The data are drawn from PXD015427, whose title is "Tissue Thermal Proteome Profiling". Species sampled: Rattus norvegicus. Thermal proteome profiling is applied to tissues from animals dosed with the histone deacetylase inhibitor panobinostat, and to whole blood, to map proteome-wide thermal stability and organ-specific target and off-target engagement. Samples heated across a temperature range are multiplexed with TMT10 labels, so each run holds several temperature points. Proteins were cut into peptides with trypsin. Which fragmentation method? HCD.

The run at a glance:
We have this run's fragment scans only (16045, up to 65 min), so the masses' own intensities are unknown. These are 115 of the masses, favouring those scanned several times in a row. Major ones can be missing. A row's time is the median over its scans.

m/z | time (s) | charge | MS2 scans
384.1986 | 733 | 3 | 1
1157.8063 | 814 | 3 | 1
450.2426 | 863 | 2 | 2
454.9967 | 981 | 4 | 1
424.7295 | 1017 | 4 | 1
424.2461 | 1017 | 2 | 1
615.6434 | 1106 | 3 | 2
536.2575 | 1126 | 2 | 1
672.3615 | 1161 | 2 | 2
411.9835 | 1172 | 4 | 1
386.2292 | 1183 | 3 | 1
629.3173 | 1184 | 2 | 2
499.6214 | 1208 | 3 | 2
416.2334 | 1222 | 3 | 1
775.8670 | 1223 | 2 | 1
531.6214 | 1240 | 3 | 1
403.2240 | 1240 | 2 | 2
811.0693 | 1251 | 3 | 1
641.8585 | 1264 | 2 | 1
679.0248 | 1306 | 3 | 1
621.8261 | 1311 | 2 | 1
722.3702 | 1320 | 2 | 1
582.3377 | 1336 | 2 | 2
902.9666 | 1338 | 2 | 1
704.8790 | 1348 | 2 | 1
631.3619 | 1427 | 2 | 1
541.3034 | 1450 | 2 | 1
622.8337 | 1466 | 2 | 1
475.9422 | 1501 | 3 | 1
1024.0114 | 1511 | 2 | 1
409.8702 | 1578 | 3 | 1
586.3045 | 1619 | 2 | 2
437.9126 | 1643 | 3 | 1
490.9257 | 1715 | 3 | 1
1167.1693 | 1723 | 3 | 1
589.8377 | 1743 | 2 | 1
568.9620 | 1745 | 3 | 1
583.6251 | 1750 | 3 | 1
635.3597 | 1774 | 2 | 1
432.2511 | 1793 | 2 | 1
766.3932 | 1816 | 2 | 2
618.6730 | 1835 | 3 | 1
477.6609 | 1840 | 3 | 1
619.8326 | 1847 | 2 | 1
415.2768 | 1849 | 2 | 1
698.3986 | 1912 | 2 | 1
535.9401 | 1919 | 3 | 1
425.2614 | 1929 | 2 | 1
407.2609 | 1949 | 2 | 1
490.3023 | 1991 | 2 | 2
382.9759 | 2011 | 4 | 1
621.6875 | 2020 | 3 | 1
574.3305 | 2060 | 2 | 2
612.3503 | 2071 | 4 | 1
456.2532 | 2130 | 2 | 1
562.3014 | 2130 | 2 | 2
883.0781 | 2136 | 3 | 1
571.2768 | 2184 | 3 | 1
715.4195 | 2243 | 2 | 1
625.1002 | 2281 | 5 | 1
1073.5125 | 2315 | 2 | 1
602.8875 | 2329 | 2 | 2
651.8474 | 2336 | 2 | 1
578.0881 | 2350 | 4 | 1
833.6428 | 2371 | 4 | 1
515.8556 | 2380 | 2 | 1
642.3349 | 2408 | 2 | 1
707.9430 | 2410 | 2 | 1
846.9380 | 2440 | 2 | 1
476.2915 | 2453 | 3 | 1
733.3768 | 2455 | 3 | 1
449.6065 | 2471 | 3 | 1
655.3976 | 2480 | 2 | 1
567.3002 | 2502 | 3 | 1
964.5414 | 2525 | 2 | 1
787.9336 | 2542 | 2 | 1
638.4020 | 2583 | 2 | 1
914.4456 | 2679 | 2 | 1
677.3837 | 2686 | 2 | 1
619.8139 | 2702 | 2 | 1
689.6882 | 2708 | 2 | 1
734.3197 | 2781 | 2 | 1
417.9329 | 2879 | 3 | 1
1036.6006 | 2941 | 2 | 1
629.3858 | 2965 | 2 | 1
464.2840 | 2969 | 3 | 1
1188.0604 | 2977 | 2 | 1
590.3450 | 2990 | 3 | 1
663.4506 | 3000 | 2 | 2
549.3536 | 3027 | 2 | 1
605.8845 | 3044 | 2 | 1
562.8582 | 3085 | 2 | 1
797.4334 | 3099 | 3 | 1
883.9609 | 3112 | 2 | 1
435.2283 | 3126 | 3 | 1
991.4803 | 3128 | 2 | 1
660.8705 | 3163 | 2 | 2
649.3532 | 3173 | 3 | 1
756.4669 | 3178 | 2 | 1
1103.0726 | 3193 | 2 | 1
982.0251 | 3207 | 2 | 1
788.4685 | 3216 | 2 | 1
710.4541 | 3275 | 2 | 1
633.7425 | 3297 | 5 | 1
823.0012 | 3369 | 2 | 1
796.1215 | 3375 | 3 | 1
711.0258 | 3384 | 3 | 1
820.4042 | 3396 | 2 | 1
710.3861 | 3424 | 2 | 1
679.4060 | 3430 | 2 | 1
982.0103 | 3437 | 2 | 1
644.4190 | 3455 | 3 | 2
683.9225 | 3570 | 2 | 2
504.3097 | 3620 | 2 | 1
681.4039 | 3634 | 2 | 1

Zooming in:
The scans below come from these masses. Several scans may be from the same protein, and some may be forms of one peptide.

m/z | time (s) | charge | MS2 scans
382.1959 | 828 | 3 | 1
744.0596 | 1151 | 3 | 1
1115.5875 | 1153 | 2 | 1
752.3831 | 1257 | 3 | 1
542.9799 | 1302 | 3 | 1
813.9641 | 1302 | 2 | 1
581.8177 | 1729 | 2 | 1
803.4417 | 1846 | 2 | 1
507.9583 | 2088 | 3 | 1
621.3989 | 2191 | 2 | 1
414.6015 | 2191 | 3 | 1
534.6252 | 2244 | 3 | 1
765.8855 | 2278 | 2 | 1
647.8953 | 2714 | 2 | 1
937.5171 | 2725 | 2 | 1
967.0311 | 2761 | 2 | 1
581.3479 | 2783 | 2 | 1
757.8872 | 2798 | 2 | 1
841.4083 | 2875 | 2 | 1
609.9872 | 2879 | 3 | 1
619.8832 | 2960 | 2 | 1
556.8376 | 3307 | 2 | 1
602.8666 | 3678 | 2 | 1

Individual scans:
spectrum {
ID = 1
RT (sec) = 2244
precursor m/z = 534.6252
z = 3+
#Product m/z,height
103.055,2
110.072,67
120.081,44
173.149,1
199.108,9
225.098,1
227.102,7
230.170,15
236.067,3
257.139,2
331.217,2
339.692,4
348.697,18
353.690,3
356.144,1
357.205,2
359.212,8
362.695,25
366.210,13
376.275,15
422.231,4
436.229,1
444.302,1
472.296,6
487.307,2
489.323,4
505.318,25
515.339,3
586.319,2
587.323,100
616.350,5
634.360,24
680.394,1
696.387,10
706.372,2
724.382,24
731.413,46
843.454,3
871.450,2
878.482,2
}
Peak annotations:
376.275 y1
505.318 y2
634.360 y3
731.413 y4
366.210 y4²⁺
878.482 y5
359.212 b1
472.296 b2
587.323 b3
724.382 b4
362.695 b4²⁺
871.450 b5
436.229 b5²⁺
487.307 y2-H2O
616.350 y3-H2O
357.205 y4-H2O²⁺
706.372 b4-H2O
353.690 b4-H2O²⁺
331.217 a1
444.302 a2
696.387 a4
843.454 a5
199.108 internal PE-CO
227.102 internal PE
356.144 internal PEE
110.072 imm(H)
120.081 imm(F)
230.170 cleaved tag
Possible identities:
- [+229.1629]-ELDHFPEEK[+229.1629] 99%

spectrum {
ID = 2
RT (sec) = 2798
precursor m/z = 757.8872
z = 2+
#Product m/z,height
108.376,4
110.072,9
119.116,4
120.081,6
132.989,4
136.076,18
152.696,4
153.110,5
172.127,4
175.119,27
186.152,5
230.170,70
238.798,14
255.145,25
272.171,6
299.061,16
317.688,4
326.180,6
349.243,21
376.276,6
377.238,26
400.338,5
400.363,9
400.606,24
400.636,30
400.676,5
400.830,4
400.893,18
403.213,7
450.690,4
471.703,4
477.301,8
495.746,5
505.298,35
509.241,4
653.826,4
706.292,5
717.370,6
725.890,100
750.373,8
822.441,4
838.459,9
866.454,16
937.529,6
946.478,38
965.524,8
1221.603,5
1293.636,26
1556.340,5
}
Peak annotations:
175.119 y1
272.171 y2
403.213 y3
377.238 b1
505.298 b2
866.454 b5
965.524 b6
255.145 y2-NH3
946.478 y8-CH4SO
349.243 a1
477.301 a2
937.529 a6
725.890 precursor-CH4SO²⁺
120.081 imm(F)
136.076 imm(Y)
230.170 cleaved tag
Possible identities:
- [+229.1629]-FQPTYVM[+15.9949]MPR 90%
- [+229.1629]-FQPTYVMM[+15.9949]PR 5%
Localization is not certain.

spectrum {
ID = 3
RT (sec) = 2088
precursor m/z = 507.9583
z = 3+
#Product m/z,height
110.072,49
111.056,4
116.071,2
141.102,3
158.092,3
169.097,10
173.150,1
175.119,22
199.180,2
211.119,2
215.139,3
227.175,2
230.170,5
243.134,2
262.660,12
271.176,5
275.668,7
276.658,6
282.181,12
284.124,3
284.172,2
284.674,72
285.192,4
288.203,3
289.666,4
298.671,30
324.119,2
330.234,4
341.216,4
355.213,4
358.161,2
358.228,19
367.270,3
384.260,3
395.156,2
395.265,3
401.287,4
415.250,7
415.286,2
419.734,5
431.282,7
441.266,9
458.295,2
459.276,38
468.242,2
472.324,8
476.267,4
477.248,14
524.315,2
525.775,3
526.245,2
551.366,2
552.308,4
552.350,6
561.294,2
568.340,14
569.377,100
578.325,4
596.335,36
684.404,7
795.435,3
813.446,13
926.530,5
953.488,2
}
Peak annotations:
175.119 y1
288.203 y2
401.287 y3
472.324 y4
569.377 y5
285.192 y5²⁺
684.404 y6
813.446 y7
926.530 y8
358.228 b1
459.276 b2
596.335 b3
298.671 b3²⁺
355.213 b4²⁺
419.734 b5²⁺
953.488 b6
477.248 b6²⁺
525.775 b7²⁺
561.294 b8²⁺
158.092 y1-NH3
271.176 y2-NH3
384.260 y3-NH3
552.350 y5-NH3
795.435 y7-H2O
441.266 b2-H2O
578.325 b3-H2O
289.666 b3-H2O²⁺
468.242 b6-H2O²⁺
330.234 a1
431.282 a2
568.340 a3
141.102 internal PA-CO
169.097 internal PA
199.180 internal LI-CO
215.139 internal IE-CO
227.175 internal LI
243.134 internal IE
282.181 internal PAL
284.124 internal DPA
358.161 internal IED
395.265 internal PALI
110.072 imm(H)
230.170 cleaved tag
Possible identities:
- [+229.1629]-QTHIEDPALIR 99%

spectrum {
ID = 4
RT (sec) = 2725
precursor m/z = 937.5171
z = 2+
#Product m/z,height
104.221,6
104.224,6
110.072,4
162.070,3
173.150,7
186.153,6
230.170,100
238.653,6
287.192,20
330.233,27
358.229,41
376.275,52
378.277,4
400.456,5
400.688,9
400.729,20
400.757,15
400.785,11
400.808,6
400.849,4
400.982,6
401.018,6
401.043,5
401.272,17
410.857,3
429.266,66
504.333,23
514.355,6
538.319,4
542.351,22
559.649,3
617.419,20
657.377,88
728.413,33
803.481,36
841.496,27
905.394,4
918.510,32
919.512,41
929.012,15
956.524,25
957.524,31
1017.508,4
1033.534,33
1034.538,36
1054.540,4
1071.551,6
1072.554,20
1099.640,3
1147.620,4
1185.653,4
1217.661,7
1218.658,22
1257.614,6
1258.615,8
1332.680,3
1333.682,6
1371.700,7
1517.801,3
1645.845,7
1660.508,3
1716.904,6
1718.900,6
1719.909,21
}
Peak annotations:
376.275 y1
504.333 y2
617.419 y3
803.481 y5
918.510 y6
1033.534 y7
1217.661 y9
1332.680 y10
287.192 b1
358.229 b2
429.266 b3
542.351 b4
657.377 b5
728.413 b6
841.496 b7
956.524 b8
1071.551 b9
1257.614 b11
330.233 a2
401.272 a3
514.355 a4
230.170 cleaved tag
1034.538 y7 iso1
1258.615 b11 iso1
Possible identities:
- [+229.1629]-GAAIDALN[+0.9840]DGELQK[+229.1629] 99%

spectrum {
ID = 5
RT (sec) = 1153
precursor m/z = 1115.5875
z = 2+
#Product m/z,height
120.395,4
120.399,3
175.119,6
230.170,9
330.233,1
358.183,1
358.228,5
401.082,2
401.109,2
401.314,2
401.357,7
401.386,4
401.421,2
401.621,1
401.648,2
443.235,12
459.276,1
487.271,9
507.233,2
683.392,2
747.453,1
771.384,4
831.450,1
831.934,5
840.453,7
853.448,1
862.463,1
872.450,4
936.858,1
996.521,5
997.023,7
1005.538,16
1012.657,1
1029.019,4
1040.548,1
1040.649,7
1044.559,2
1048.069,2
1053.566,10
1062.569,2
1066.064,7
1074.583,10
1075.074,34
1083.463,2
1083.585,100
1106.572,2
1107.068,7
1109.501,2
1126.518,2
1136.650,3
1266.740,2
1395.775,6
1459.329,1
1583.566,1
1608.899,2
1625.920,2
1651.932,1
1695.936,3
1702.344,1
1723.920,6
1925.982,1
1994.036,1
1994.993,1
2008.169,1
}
Peak annotations:
175.119 y1
507.233 y4
872.450 y13²⁺
358.228 b1
487.271 b2
683.392 b4
1040.649 b5
1266.740 b7
1395.775 b8
1608.899 b10
1723.920 b11
862.463 b11²⁺
443.235 y4-CH4SO
771.384 y7-CH4SO
1126.518 y10-CH4SO
840.453 y13-CH4SO²⁺
330.233 a1
459.276 a2
1012.657 a5
1695.936 a11
1083.585 precursor-CH4SO²⁺
1106.572 precursor-H2O²⁺
1107.068 precursor-NH3²⁺
230.170 cleaved tag
Possible identities:
- [+229.1629]-QEPVK[+229.1629]PEEGRDM[+15.9949]ANR 99%

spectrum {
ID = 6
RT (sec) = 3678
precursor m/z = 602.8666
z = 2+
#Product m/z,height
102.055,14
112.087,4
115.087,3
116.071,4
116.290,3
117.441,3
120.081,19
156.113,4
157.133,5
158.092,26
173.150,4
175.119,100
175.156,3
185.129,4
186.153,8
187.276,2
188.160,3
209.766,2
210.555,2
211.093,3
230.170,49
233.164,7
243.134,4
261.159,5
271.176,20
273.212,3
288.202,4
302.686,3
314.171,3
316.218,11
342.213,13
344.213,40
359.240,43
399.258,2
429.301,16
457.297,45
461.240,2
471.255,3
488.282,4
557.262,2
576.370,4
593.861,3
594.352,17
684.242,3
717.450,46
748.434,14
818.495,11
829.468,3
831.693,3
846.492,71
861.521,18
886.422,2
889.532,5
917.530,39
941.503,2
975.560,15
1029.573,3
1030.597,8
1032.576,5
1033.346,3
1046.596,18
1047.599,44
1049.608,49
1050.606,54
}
Peak annotations:
175.119 y1
288.202 y2
359.240 y3
488.282 y4
748.434 y6
861.521 y7
344.213 b1
457.297 b2
717.450 b4
846.492 b5
917.530 b6
158.092 y1-NH3
271.176 y2-NH3
342.213 y3-NH3
471.255 y4-NH3
829.468 b5-NH3
316.218 a1
429.301 a2
576.370 a3
818.495 a5
889.532 a6
593.861 precursor-H2O²⁺
594.352 precursor-NH3²⁺
157.133 internal AL-CO
185.129 internal AL
233.164 internal LF-CO
243.134 internal LE
261.159 internal LF
314.171 internal LEA
461.240 internal FLEA
102.055 imm(E)
112.087 imm(R-NH3)
120.081 imm(F)
230.170 cleaved tag
Possible identities:
- [+229.1629]-NLFLEALR 99%

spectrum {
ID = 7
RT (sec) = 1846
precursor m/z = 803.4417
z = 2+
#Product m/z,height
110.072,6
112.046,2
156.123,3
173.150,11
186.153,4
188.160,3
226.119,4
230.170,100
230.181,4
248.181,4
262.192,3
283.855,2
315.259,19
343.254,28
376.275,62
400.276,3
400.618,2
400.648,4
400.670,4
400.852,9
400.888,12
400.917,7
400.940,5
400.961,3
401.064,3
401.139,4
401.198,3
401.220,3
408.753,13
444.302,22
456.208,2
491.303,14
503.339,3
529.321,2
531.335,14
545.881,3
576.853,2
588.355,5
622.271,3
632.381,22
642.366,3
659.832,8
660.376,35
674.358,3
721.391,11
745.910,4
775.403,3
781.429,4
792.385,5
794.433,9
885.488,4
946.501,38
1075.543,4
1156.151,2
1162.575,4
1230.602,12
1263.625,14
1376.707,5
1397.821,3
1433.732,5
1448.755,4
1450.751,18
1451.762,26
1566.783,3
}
Peak annotations:
376.275 y1
491.303 y2
721.391 y4
946.501 y6
1075.543 y7
1162.575 y8
1263.625 y9
343.254 b1
444.302 b2
531.335 b3
660.376 b4
885.488 b6
1230.602 b9
642.366 b4-H2O
315.259 a1
503.339 a3
632.381 a4
794.433 precursor-H2O²⁺
226.119 internal PQ
456.208 internal EPQT
230.170 cleaved tag
Possible identities:
- [+229.1629]-LTSEPQTEDK[+229.1629] 99%

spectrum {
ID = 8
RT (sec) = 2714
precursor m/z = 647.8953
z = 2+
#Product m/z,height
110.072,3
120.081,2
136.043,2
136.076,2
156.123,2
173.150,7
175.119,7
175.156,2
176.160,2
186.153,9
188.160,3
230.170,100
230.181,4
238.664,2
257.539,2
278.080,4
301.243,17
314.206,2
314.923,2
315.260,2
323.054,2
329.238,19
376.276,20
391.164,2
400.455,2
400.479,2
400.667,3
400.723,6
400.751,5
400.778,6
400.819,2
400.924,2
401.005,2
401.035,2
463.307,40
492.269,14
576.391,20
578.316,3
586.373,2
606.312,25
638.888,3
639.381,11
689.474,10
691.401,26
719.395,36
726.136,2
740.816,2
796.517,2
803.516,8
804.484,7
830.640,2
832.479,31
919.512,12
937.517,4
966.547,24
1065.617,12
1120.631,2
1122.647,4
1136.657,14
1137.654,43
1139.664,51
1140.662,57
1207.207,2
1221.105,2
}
Peak annotations:
376.276 y1
463.307 y2
576.391 y3
689.474 y4
803.516 y5
966.547 y6
329.238 b1
492.269 b2
606.312 b3
719.395 b4
832.479 b5
919.512 b6
301.243 a1
578.316 a3
691.401 a4
804.484 a5
638.888 precursor-H2O²⁺
639.381 precursor-NH3²⁺
278.080 internal M[+31.9898]N
314.206 internal LIS
391.164 internal M[+31.9898]NL
230.170 cleaved tag
Possible identities:
- [+229.1629]-VM[+31.9898]NLISK[+229.1629] 90%

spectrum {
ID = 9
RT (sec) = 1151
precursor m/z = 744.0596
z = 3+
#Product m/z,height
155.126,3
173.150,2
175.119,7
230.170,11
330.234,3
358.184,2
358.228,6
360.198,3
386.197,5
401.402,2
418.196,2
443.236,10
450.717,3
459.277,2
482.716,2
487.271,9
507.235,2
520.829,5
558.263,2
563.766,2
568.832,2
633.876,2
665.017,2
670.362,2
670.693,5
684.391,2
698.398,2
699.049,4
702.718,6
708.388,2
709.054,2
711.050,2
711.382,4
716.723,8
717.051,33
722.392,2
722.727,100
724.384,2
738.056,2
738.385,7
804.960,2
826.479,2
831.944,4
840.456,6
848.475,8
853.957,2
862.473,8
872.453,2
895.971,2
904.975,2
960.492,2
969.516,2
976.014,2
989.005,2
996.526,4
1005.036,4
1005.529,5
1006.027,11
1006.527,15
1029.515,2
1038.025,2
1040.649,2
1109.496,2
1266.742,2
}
Same neutral mass as scan 5, at another charge and at about the same time. Recurring here: scan 5's b1, b2, b5, b7, b11²⁺, y1, y4 and y13²⁺.
Peak annotations:
175.119 y1
360.198 y3
507.235 y4
418.196 y7²⁺
482.716 y8²⁺
872.453 y13²⁺
358.228 b1
487.271 b2
1040.649 b5
520.829 b5²⁺
1266.742 b7
633.876 b7²⁺
698.398 b8²⁺
804.960 b10²⁺
862.473 b11²⁺
443.236 y4-CH4SO
558.263 y5-CH4SO
386.197 y7-CH4SO²⁺
450.717 y8-CH4SO²⁺
840.456 y13-CH4SO²⁺
853.957 b11-NH3²⁺
330.234 a1
459.277 a2
722.727 precursor-CH4SO³⁺
738.056 precursor-H2O³⁺
738.385 precursor-NH3³⁺
230.170 cleaved tag
Possible identities:
- [+229.1629]-QEPVK[+229.1629]PEEGRDM[+15.9949]ANR 99%

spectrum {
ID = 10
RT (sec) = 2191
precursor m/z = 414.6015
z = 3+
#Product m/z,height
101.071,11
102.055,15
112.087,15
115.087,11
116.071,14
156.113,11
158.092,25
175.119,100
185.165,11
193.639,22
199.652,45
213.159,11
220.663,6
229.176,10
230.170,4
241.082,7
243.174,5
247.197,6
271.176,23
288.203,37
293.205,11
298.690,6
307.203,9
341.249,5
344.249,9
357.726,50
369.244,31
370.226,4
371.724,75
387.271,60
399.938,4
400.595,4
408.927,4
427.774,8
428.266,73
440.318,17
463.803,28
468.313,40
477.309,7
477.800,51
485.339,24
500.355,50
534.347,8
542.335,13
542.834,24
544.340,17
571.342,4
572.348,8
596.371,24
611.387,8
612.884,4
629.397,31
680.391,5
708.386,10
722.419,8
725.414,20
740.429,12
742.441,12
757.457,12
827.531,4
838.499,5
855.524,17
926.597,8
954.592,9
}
Peak annotations:
175.119 y1
288.203 y2
387.271 y3
500.355 y4
629.397 y5
757.457 y6
193.639 b1²⁺
485.339 b2
243.174 b2²⁺
307.203 b3²⁺
742.441 b4
371.724 b4²⁺
855.524 b5
428.266 b5²⁺
954.592 b6
477.800 b6²⁺
534.347 b7²⁺
158.092 y1-NH3
271.176 y2-NH3
611.387 y5-H2O
740.429 y6-NH3
370.226 y6-H2O²⁺
468.313 b2-NH3
596.371 b3-NH3
298.690 b3-NH3²⁺
725.414 b4-NH3
838.499 b5-NH3
827.531 a5
926.597 a6
408.927 precursor-NH3³⁺
185.165 internal LV-CO
213.159 internal LV
101.071 imm(Q)
102.055 imm(E)
112.087 imm(R-NH3)
230.170 cleaved tag
Possible identities:
- [+229.1629]-RVQELVLR 99%

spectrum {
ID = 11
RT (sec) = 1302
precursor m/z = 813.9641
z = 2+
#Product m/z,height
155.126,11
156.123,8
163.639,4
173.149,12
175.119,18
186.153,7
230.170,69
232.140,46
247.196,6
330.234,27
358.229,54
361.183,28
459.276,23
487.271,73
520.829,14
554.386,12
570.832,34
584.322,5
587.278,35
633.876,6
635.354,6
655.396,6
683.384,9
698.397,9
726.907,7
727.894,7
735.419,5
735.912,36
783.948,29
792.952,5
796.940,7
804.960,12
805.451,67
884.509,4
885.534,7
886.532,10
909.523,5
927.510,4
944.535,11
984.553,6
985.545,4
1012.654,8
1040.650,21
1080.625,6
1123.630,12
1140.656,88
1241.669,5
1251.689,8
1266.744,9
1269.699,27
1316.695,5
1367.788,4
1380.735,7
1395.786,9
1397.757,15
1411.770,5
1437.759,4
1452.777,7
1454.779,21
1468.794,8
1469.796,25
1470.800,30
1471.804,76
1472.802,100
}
Against scan 9, the neutral mass is about 603.24 Da lighter. The peaks in common include that scan's b1, b2, b5, b5²⁺, b7, b7²⁺, b8²⁺ and y1. Moved by the same mass, divided by the ion's charge: that scan's y13²⁺ to 570.832 (y8²⁺ here).
Peak annotations:
175.119 y1
232.140 y2
361.183 y3
587.278 y5
944.535 y6
1140.656 y8
570.832 y8²⁺
1269.699 y9
635.354 y9²⁺
358.229 b1
487.271 b2
584.322 b3
1040.650 b5
520.829 b5²⁺
1266.744 b7
633.876 b7²⁺
1395.786 b8
698.397 b8²⁺
726.907 b9²⁺
927.510 y6-NH3
1123.630 y8-NH3
1251.689 y9-H2O
330.234 a1
459.276 a2
1012.654 a5
1367.788 a8
804.960 precursor-H2O²⁺
805.451 precursor-NH3²⁺
554.386 internal PVK[+229.1629]
909.523 internal PVK[+229.1629]PEE
230.170 cleaved tag
Possible identities:
- [+229.1629]-QEPVK[+229.1629]PEEGR 99%

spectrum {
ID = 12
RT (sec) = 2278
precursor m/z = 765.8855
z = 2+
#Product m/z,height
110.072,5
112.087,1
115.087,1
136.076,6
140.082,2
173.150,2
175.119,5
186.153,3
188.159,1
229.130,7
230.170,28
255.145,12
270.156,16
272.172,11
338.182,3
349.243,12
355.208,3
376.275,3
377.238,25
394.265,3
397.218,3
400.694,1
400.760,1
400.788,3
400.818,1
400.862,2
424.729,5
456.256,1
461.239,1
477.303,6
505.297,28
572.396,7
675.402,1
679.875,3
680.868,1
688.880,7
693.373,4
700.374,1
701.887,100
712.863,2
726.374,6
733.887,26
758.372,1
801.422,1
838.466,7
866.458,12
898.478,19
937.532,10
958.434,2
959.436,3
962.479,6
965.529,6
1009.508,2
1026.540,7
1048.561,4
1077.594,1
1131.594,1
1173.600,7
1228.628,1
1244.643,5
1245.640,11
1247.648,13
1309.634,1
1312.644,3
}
Against scan 2, the neutral mass is about 16.00 Da heavier. The peaks in common include scan 2's b1, b2, b5, b6, y1 and y2.
Peak annotations:
175.119 y1
272.172 y2
377.238 b1
505.297 b2
866.458 b5
965.529 b6
255.145 y2-NH3
355.208 y3-CH4SO
962.479 y8-CH4SO
1048.561 b7-CH4SO
349.243 a1
477.303 a2
838.466 a5
937.532 a6
733.887 precursor-CH4SO²⁺
461.239 internal PTYV
112.087 imm(R-NH3)
136.076 imm(Y)
230.170 cleaved tag
Possible identities:
- [+229.1629]-FQPTYVM[+15.9949]M[+15.9949]PR 99%

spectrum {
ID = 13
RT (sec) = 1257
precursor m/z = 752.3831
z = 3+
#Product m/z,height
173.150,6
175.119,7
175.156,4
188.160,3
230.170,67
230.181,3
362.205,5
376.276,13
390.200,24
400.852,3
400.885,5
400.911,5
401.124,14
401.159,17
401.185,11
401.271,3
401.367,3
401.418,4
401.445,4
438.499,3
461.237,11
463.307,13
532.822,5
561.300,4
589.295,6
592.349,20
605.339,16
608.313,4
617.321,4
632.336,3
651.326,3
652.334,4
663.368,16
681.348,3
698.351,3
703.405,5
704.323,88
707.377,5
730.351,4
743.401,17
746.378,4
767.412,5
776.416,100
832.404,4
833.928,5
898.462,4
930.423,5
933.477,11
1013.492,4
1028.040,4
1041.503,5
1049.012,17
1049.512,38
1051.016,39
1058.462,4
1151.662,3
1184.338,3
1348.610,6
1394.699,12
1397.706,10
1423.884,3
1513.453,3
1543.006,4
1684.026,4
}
Peak annotations:
376.276 y1
463.307 y2
592.349 y3
707.377 y4
532.822 y5²⁺
1151.662 y6
663.368 y8²⁺
776.416 y10²⁺
833.928 y11²⁺
933.477 y13²⁺
390.200 b1
461.237 b2
589.295 b3
704.323 b4
930.423 b6
832.404 b11²⁺
767.412 y10-H2O²⁺
362.205 a1
561.300 a3
746.378 precursor-H2O³⁺
230.170 cleaved tag
Possible identities:
- [+229.1629]-C[+57.0215]AQDPESSSK[+229.1629]DESK[+229.1629] 99%

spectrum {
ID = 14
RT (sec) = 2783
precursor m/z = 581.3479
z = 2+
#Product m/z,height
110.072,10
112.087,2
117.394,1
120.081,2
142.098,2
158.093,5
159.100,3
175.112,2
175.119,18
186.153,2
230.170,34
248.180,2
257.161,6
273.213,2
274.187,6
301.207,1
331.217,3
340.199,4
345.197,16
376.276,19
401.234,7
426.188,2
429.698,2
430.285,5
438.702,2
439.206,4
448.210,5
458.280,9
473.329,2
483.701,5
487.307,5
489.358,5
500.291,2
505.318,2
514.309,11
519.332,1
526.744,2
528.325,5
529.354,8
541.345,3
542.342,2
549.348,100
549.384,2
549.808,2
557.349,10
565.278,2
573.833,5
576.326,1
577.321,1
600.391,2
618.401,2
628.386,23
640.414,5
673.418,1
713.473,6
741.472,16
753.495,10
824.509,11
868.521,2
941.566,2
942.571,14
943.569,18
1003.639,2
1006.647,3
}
Peak annotations:
175.119 y1
274.187 y2
345.197 b1
458.280 b2
557.349 b3
628.386 b4
741.472 b5
158.093 y1-NH3
257.161 y2-NH3
541.345 y5-CH4SO
640.414 y6-CH4SO
753.495 y7-CH4SO
824.509 b6-CH4SO
430.285 a2
529.354 a3
600.391 a4
713.473 a5
549.348 precursor-CH4SO²⁺
112.087 imm(R-NH3)
230.170 cleaved tag
Possible identities:
- [+229.1629]-DIVALM[+15.9949]VR 99%

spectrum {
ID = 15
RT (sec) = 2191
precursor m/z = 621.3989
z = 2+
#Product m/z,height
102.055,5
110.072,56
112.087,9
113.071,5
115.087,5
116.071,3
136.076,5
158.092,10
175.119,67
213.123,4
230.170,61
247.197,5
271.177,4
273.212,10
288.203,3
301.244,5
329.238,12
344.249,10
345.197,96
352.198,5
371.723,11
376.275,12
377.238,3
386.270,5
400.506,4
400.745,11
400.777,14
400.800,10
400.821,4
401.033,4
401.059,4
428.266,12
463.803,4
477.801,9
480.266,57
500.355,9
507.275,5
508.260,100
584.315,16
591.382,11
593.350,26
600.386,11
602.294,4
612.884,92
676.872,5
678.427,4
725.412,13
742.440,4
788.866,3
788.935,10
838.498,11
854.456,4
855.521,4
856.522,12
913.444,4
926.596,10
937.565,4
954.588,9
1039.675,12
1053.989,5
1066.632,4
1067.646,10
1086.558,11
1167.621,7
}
The same neutral mass as scan 10, in a different charge state and at about the same time. Recurring here: scan 10's b4²⁺, b5, b5²⁺, b6, b6²⁺, y1, y2 and y4.
Peak annotations:
175.119 y1
288.203 y2
500.355 y4
856.522 y7
386.270 b1
742.440 b4
371.723 b4²⁺
855.521 b5
428.266 b5²⁺
954.588 b6
477.801 b6²⁺
158.092 y1-NH3
271.177 y2-NH3
725.412 b4-NH3
838.498 b5-NH3
937.565 b6-NH3
926.596 a6
612.884 precursor-NH3²⁺
102.055 imm(E)
112.087 imm(R-NH3)
230.170 cleaved tag
Possible identities:
- [+229.1629]-RVQELVLR 90%

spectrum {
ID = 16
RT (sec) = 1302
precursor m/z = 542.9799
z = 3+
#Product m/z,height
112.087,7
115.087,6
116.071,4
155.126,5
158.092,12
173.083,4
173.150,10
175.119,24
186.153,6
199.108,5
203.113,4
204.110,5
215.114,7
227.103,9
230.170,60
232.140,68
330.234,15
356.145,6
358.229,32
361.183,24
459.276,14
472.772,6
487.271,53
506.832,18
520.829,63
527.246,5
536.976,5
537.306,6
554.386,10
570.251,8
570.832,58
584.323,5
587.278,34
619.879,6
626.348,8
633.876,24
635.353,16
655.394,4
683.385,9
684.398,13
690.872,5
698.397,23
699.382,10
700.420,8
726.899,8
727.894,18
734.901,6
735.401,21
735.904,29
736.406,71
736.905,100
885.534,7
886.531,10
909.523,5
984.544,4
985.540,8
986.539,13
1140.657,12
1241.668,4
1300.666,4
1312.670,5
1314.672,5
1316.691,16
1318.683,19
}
Same neutral mass as scan 11, in a different charge state and at about the same time. Shared peaks include scan 11's b8²⁺, y1, y2, y3, y5, y8, y8²⁺ and y9²⁺.
Peak annotations:
175.119 y1
232.140 y2
361.183 y3
587.278 y5
472.772 y6²⁺
1140.657 y8
570.832 y8²⁺
635.353 y9²⁺
358.229 b1
487.271 b2
584.323 b3
683.385 b4
520.829 b5²⁺
633.876 b7²⁺
698.397 b8²⁺
158.092 y1-NH3
215.114 y2-NH3
570.251 y5-NH3
626.348 y9-H2O²⁺
330.234 a1
459.276 a2
655.394 a4
536.976 precursor-H2O³⁺
537.306 precursor-NH3³⁺
199.108 internal EP-CO
227.103 internal EP
356.145 internal PEE
554.386 internal PVK[+229.1629]
909.523 internal PVK[+229.1629]PEE
112.087 imm(R-NH3)
230.170 cleaved tag
Possible identities:
- [+229.1629]-QEPVK[+229.1629]PEEGR 99%

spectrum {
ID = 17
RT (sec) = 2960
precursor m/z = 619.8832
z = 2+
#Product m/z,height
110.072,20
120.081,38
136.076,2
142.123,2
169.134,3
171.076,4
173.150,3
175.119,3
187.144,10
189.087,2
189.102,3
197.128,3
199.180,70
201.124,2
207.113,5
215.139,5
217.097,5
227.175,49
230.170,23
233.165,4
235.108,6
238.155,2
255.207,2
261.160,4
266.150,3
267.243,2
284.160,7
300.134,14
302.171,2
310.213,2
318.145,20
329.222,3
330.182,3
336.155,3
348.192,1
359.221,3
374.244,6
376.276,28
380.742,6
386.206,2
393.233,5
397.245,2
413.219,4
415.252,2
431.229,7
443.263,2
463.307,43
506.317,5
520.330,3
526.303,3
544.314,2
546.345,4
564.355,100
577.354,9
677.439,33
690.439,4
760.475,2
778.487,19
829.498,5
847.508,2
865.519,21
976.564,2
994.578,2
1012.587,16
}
Peak annotations:
376.276 y1
463.307 y2
564.355 y3
677.439 y4
778.487 y5
865.519 y6
1012.587 y7
227.175 b2
374.244 b3
546.345 y3-H2O
760.475 y5-H2O
380.742 y5-H2O²⁺
847.508 y6-H2O
994.578 y7-H2O
443.263 b4-H2O
544.314 b5-H2O
199.180 a2
171.076 internal ST-H2O
187.144 internal TI-CO
189.087 internal ST
197.128 internal TI-H2O
207.113 internal FS-CO
215.139 internal TI
217.097 internal FS-H2O
233.165 internal IF-CO
235.108 internal FS
261.160 internal IF
284.160 internal STI-H2O
302.171 internal STI
318.145 internal FST-H2O
330.182 internal IFS-H2O
336.155 internal FST
348.192 internal IFS
120.081 imm(F)
230.170 cleaved tag
Possible identities:
- LIFSTITSK[+229.1629] 99%

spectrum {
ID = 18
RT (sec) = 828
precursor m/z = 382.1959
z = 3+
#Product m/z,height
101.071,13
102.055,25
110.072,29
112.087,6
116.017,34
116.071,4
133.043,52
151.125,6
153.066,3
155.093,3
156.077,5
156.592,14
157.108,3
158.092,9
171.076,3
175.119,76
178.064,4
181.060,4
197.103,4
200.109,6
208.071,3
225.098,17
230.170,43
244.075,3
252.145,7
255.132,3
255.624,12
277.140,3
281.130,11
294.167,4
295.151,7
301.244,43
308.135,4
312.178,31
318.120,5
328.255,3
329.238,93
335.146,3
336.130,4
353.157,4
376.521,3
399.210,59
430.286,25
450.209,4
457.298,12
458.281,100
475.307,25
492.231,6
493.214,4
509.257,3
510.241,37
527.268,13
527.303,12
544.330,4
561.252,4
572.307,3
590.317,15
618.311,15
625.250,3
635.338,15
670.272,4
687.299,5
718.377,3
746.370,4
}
Peak annotations:
175.119 y1
312.178 y2
156.592 y2²⁺
399.210 y3
200.109 y3²⁺
527.268 y4
687.299 y5
329.238 b1
458.281 b2
618.311 b3
746.370 b4
157.108 y1-H2O
158.092 y1-NH3
294.167 y2-H2O
295.151 y2-NH3
509.257 y4-H2O
510.241 y4-NH3
255.132 y4-H2O²⁺
255.624 y4-NH3²⁺
670.272 y5-NH3
335.146 y5-H2O²⁺
301.244 a1
430.286 a2
590.317 a3
718.377 a4
376.521 precursor-NH3³⁺
197.103 internal SH-CO
225.098 internal SH
353.157 internal QSH
101.071 imm(Q)
102.055 imm(E)
110.072 imm(H)
112.087 imm(R-NH3)
133.043 imm(C(cam))
230.170 cleaved tag
Possible identities:
- [+229.1629]-VEC[+57.0215]QSHR 99%

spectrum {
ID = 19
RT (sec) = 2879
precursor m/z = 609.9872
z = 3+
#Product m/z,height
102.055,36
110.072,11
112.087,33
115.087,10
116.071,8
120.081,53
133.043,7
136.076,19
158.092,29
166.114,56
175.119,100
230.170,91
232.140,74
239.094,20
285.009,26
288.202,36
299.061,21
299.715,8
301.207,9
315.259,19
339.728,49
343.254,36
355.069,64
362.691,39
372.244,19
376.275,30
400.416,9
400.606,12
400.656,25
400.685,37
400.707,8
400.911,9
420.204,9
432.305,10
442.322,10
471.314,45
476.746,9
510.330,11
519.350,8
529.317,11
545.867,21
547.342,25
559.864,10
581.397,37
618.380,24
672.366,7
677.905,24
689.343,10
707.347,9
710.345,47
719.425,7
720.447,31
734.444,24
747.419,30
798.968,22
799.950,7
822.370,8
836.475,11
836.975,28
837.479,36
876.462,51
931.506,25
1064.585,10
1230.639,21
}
Peak annotations:
175.119 y1
166.114 y2²⁺
362.691 y5²⁺
420.204 y6²⁺
476.746 y7²⁺
301.207 b1
372.244 b2
471.314 b3
618.380 b4
747.419 b5
876.462 b6
158.092 y1-NH3
707.347 y5-NH3
822.370 y6-NH3
719.425 a5
102.055 imm(E)
112.087 imm(R-NH3)
120.081 imm(F)
136.076 imm(Y)
230.170 cleaved tag
Possible identities:
- [+229.1629]-AAVFEEIDTYERR 99%

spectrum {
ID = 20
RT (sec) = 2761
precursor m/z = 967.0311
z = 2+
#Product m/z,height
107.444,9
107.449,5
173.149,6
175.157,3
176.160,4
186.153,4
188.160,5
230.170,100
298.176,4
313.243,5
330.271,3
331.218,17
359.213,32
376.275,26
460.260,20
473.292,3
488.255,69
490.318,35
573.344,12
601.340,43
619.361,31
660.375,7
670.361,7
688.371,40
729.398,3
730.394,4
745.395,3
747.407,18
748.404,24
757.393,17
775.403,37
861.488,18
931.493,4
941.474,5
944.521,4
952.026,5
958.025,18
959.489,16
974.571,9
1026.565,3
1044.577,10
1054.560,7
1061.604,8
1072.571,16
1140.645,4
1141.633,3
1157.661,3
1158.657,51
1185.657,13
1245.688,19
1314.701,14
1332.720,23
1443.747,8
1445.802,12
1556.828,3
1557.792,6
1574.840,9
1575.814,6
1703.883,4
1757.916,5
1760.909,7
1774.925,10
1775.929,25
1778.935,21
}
Peak annotations:
376.275 y1
490.318 y2
619.361 y3
748.404 y4
861.488 y5
974.571 y6
1061.604 y7
1158.657 y8
1245.688 y9
1332.720 y10
1445.802 y11
1574.840 y12
359.213 b1
488.255 b2
601.340 b3
688.371 b4
775.403 b5
959.489 b7
1072.571 b8
1185.657 b9
1314.701 b10
1443.747 b11
1557.792 b12
473.292 y2-NH3
730.394 y4-H2O
1044.577 y7-NH3
1140.645 y8-H2O
1141.633 y8-NH3
1556.828 y12-H2O
670.361 b4-H2O
757.393 b5-H2O
941.474 b7-H2O
1054.560 b8-H2O
331.218 a1
460.260 a2
573.344 a3
660.375 a4
747.407 a5
931.493 a7
1157.661 a9
958.025 precursor-H2O²⁺
298.176 internal PSL
230.170 cleaved tag
Possible identities:
- [+229.1629]-EELSSPSLLEENK[+229.1629] 99%

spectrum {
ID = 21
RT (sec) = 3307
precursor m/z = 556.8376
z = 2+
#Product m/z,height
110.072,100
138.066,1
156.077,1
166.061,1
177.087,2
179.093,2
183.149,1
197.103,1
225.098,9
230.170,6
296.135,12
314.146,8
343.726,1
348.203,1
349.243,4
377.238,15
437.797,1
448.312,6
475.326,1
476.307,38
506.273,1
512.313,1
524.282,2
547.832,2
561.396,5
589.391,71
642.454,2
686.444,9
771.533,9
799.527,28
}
Peak annotations:
177.087 y2
314.146 y3
524.282 y5
377.238 b1
476.307 b2
589.391 b3
686.444 b4
799.527 b5
512.313 b7²⁺
296.135 y3-H2O
506.273 y5-H2O
349.243 a1
448.312 a2
561.396 a3
771.533 a5
547.832 precursor-H2O²⁺
197.103 internal HS-CO
225.098 internal HS
348.203 internal PLH
110.072 imm(H)
230.170 cleaved tag
Possible identities:
- [+229.1629]-FVIPLHSA 99%

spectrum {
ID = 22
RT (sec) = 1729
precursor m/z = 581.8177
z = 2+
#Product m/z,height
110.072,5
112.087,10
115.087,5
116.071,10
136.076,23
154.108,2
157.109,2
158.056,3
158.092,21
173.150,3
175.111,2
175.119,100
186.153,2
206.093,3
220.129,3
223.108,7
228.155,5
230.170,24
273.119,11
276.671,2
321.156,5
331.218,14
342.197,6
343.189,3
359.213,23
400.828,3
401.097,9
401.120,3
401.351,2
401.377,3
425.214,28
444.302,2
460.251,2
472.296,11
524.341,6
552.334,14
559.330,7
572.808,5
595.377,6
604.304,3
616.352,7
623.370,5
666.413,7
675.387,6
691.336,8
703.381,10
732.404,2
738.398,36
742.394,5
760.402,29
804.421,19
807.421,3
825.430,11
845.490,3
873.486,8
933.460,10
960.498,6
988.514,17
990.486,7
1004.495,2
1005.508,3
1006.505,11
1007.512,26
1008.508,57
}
Peak annotations:
175.119 y1
460.251 y4
604.304 y6
691.336 y7
804.421 y8
359.213 b1
472.296 b2
559.330 b3
616.352 b4
703.381 b5
760.402 b6
873.486 b7
988.514 b8
157.109 y1-H2O
158.092 y1-NH3
273.119 y2-NH3
742.394 b6-H2O
331.218 a1
444.302 a2
675.387 a5
732.404 a6
845.490 a7
572.808 precursor-H2O²⁺
112.087 imm(R-NH3)
230.170 cleaved tag
Possible identities:
- [+229.1629]-ELSGSGLDR 99%

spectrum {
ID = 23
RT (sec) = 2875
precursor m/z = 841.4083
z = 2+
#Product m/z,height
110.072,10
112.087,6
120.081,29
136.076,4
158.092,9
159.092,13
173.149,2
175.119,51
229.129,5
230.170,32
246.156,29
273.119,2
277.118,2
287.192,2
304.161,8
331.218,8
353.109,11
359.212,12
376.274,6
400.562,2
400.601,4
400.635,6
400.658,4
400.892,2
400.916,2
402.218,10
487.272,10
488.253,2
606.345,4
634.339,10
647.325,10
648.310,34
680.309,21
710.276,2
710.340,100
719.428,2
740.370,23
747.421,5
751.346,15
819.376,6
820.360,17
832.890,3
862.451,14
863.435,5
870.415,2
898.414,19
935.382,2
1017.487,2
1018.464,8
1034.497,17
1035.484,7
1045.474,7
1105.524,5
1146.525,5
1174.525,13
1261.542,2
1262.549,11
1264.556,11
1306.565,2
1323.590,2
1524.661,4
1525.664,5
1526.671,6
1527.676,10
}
Peak annotations:
175.119 y1
648.310 y5
820.360 y7
935.382 y8
1323.590 y11
359.212 b1
487.272 b2
634.339 b3
747.421 b4
862.451 b5
1034.497 b7
1105.524 b8
158.092 y1-NH3
273.119 y2-NH3
1306.565 y11-NH3
331.218 a1
606.345 a3
719.428 a4
832.890 precursor-NH3²⁺
112.087 imm(R-NH3)
120.081 imm(F)
159.092 imm(W)
230.170 cleaved tag
Possible identities:
- [+229.1629]-EQFLDGDAWTN[+0.9840]R 99%

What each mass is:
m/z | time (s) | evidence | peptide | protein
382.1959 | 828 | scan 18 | [+229.1629]-VEC[+57.0215]QSHR | Psma7
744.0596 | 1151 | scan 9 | [+229.1629]-QEPVK[+229.1629]PEEGRDM[+15.9949]ANR | Rhoa
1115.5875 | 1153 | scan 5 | [+229.1629]-QEPVK[+229.1629]PEEGRDM[+15.9949]ANR | Rhoa
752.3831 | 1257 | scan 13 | [+229.1629]-C[+57.0215]AQDPESSSK[+229.1629]DESK[+229.1629] | Arid4b
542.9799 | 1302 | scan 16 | [+229.1629]-QEPVK[+229.1629]PEEGR | Rhoa
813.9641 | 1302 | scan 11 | [+229.1629]-QEPVK[+229.1629]PEEGR | Rhoa
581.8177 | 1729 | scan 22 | [+229.1629]-ELSGSGLDR | Cog8
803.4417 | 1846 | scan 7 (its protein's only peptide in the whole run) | [+229.1629]-LTSEPQTEDK[+229.1629] | Atxn10 (rests on one peptide)
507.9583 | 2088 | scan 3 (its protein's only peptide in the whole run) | [+229.1629]-QTHIEDPALIR | Ndufb4 (rests on one peptide)
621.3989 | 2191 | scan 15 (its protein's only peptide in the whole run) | [+229.1629]-RVQELVLR | Cd37 (rests on one peptide)
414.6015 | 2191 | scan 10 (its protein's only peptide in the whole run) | [+229.1629]-RVQELVLR | Cd37 (rests on one peptide)
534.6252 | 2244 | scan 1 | [+229.1629]-ELDHFPEEK[+229.1629] | Fech
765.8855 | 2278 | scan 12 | [+229.1629]-FQPTYVM[+15.9949]M[+15.9949]PR | Serping1
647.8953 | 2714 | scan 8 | [+229.1629]-VM[+31.9898]NLISK[+229.1629] | St13
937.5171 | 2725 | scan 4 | [+229.1629]-GAAIDALN[+0.9840]DGELQK[+229.1629] | St13
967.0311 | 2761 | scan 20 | [+229.1629]-EELSSPSLLEENK[+229.1629] | Arid4b
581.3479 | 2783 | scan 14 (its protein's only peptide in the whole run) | [+229.1629]-DIVALM[+15.9949]VR | Top2a (rests on one peptide)
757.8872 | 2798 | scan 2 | [+229.1629]-FQPTYVM[+15.9949]MPR (site uncertain) | Serping1
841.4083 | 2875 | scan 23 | [+229.1629]-EQFLDGDAWTN[+0.9840]R | Calr
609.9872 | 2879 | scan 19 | [+229.1629]-AAVFEEIDTYERR | Edc3
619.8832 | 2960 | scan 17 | LIFSTITSK[+229.1629] | Psmc4
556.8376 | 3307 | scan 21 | [+229.1629]-FVIPLHSA | Edc3
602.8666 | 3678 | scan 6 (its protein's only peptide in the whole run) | [+229.1629]-NLFLEALR | Pycard (rests on one peptide)

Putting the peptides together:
- Scans 4 and 8: 2 peptides of Hsc70-interacting protein (St13, P50503). These scans cover residues 118-131 and 353-359 of its 368 residues.
- Scans 5, 9, 11 and 16: 2 peptides of Transforming protein RhoA (Rhoa, P61589). These scans cover residues 136-150 of its 193 residues.
- Scans 13 and 20: 2 peptides of AT-rich interactive domain-containing protein 4B (Arid4b, Q9JKB5). These scans cover residues 637-650 and 665-677 of its 1228 residues.
- Scans 19 and 21: 2 peptides of Enhancer of mRNA-decapping protein 3 (Edc3, F1M7Z1). These scans cover residues 216-228 and 501-508 of its 508 residues.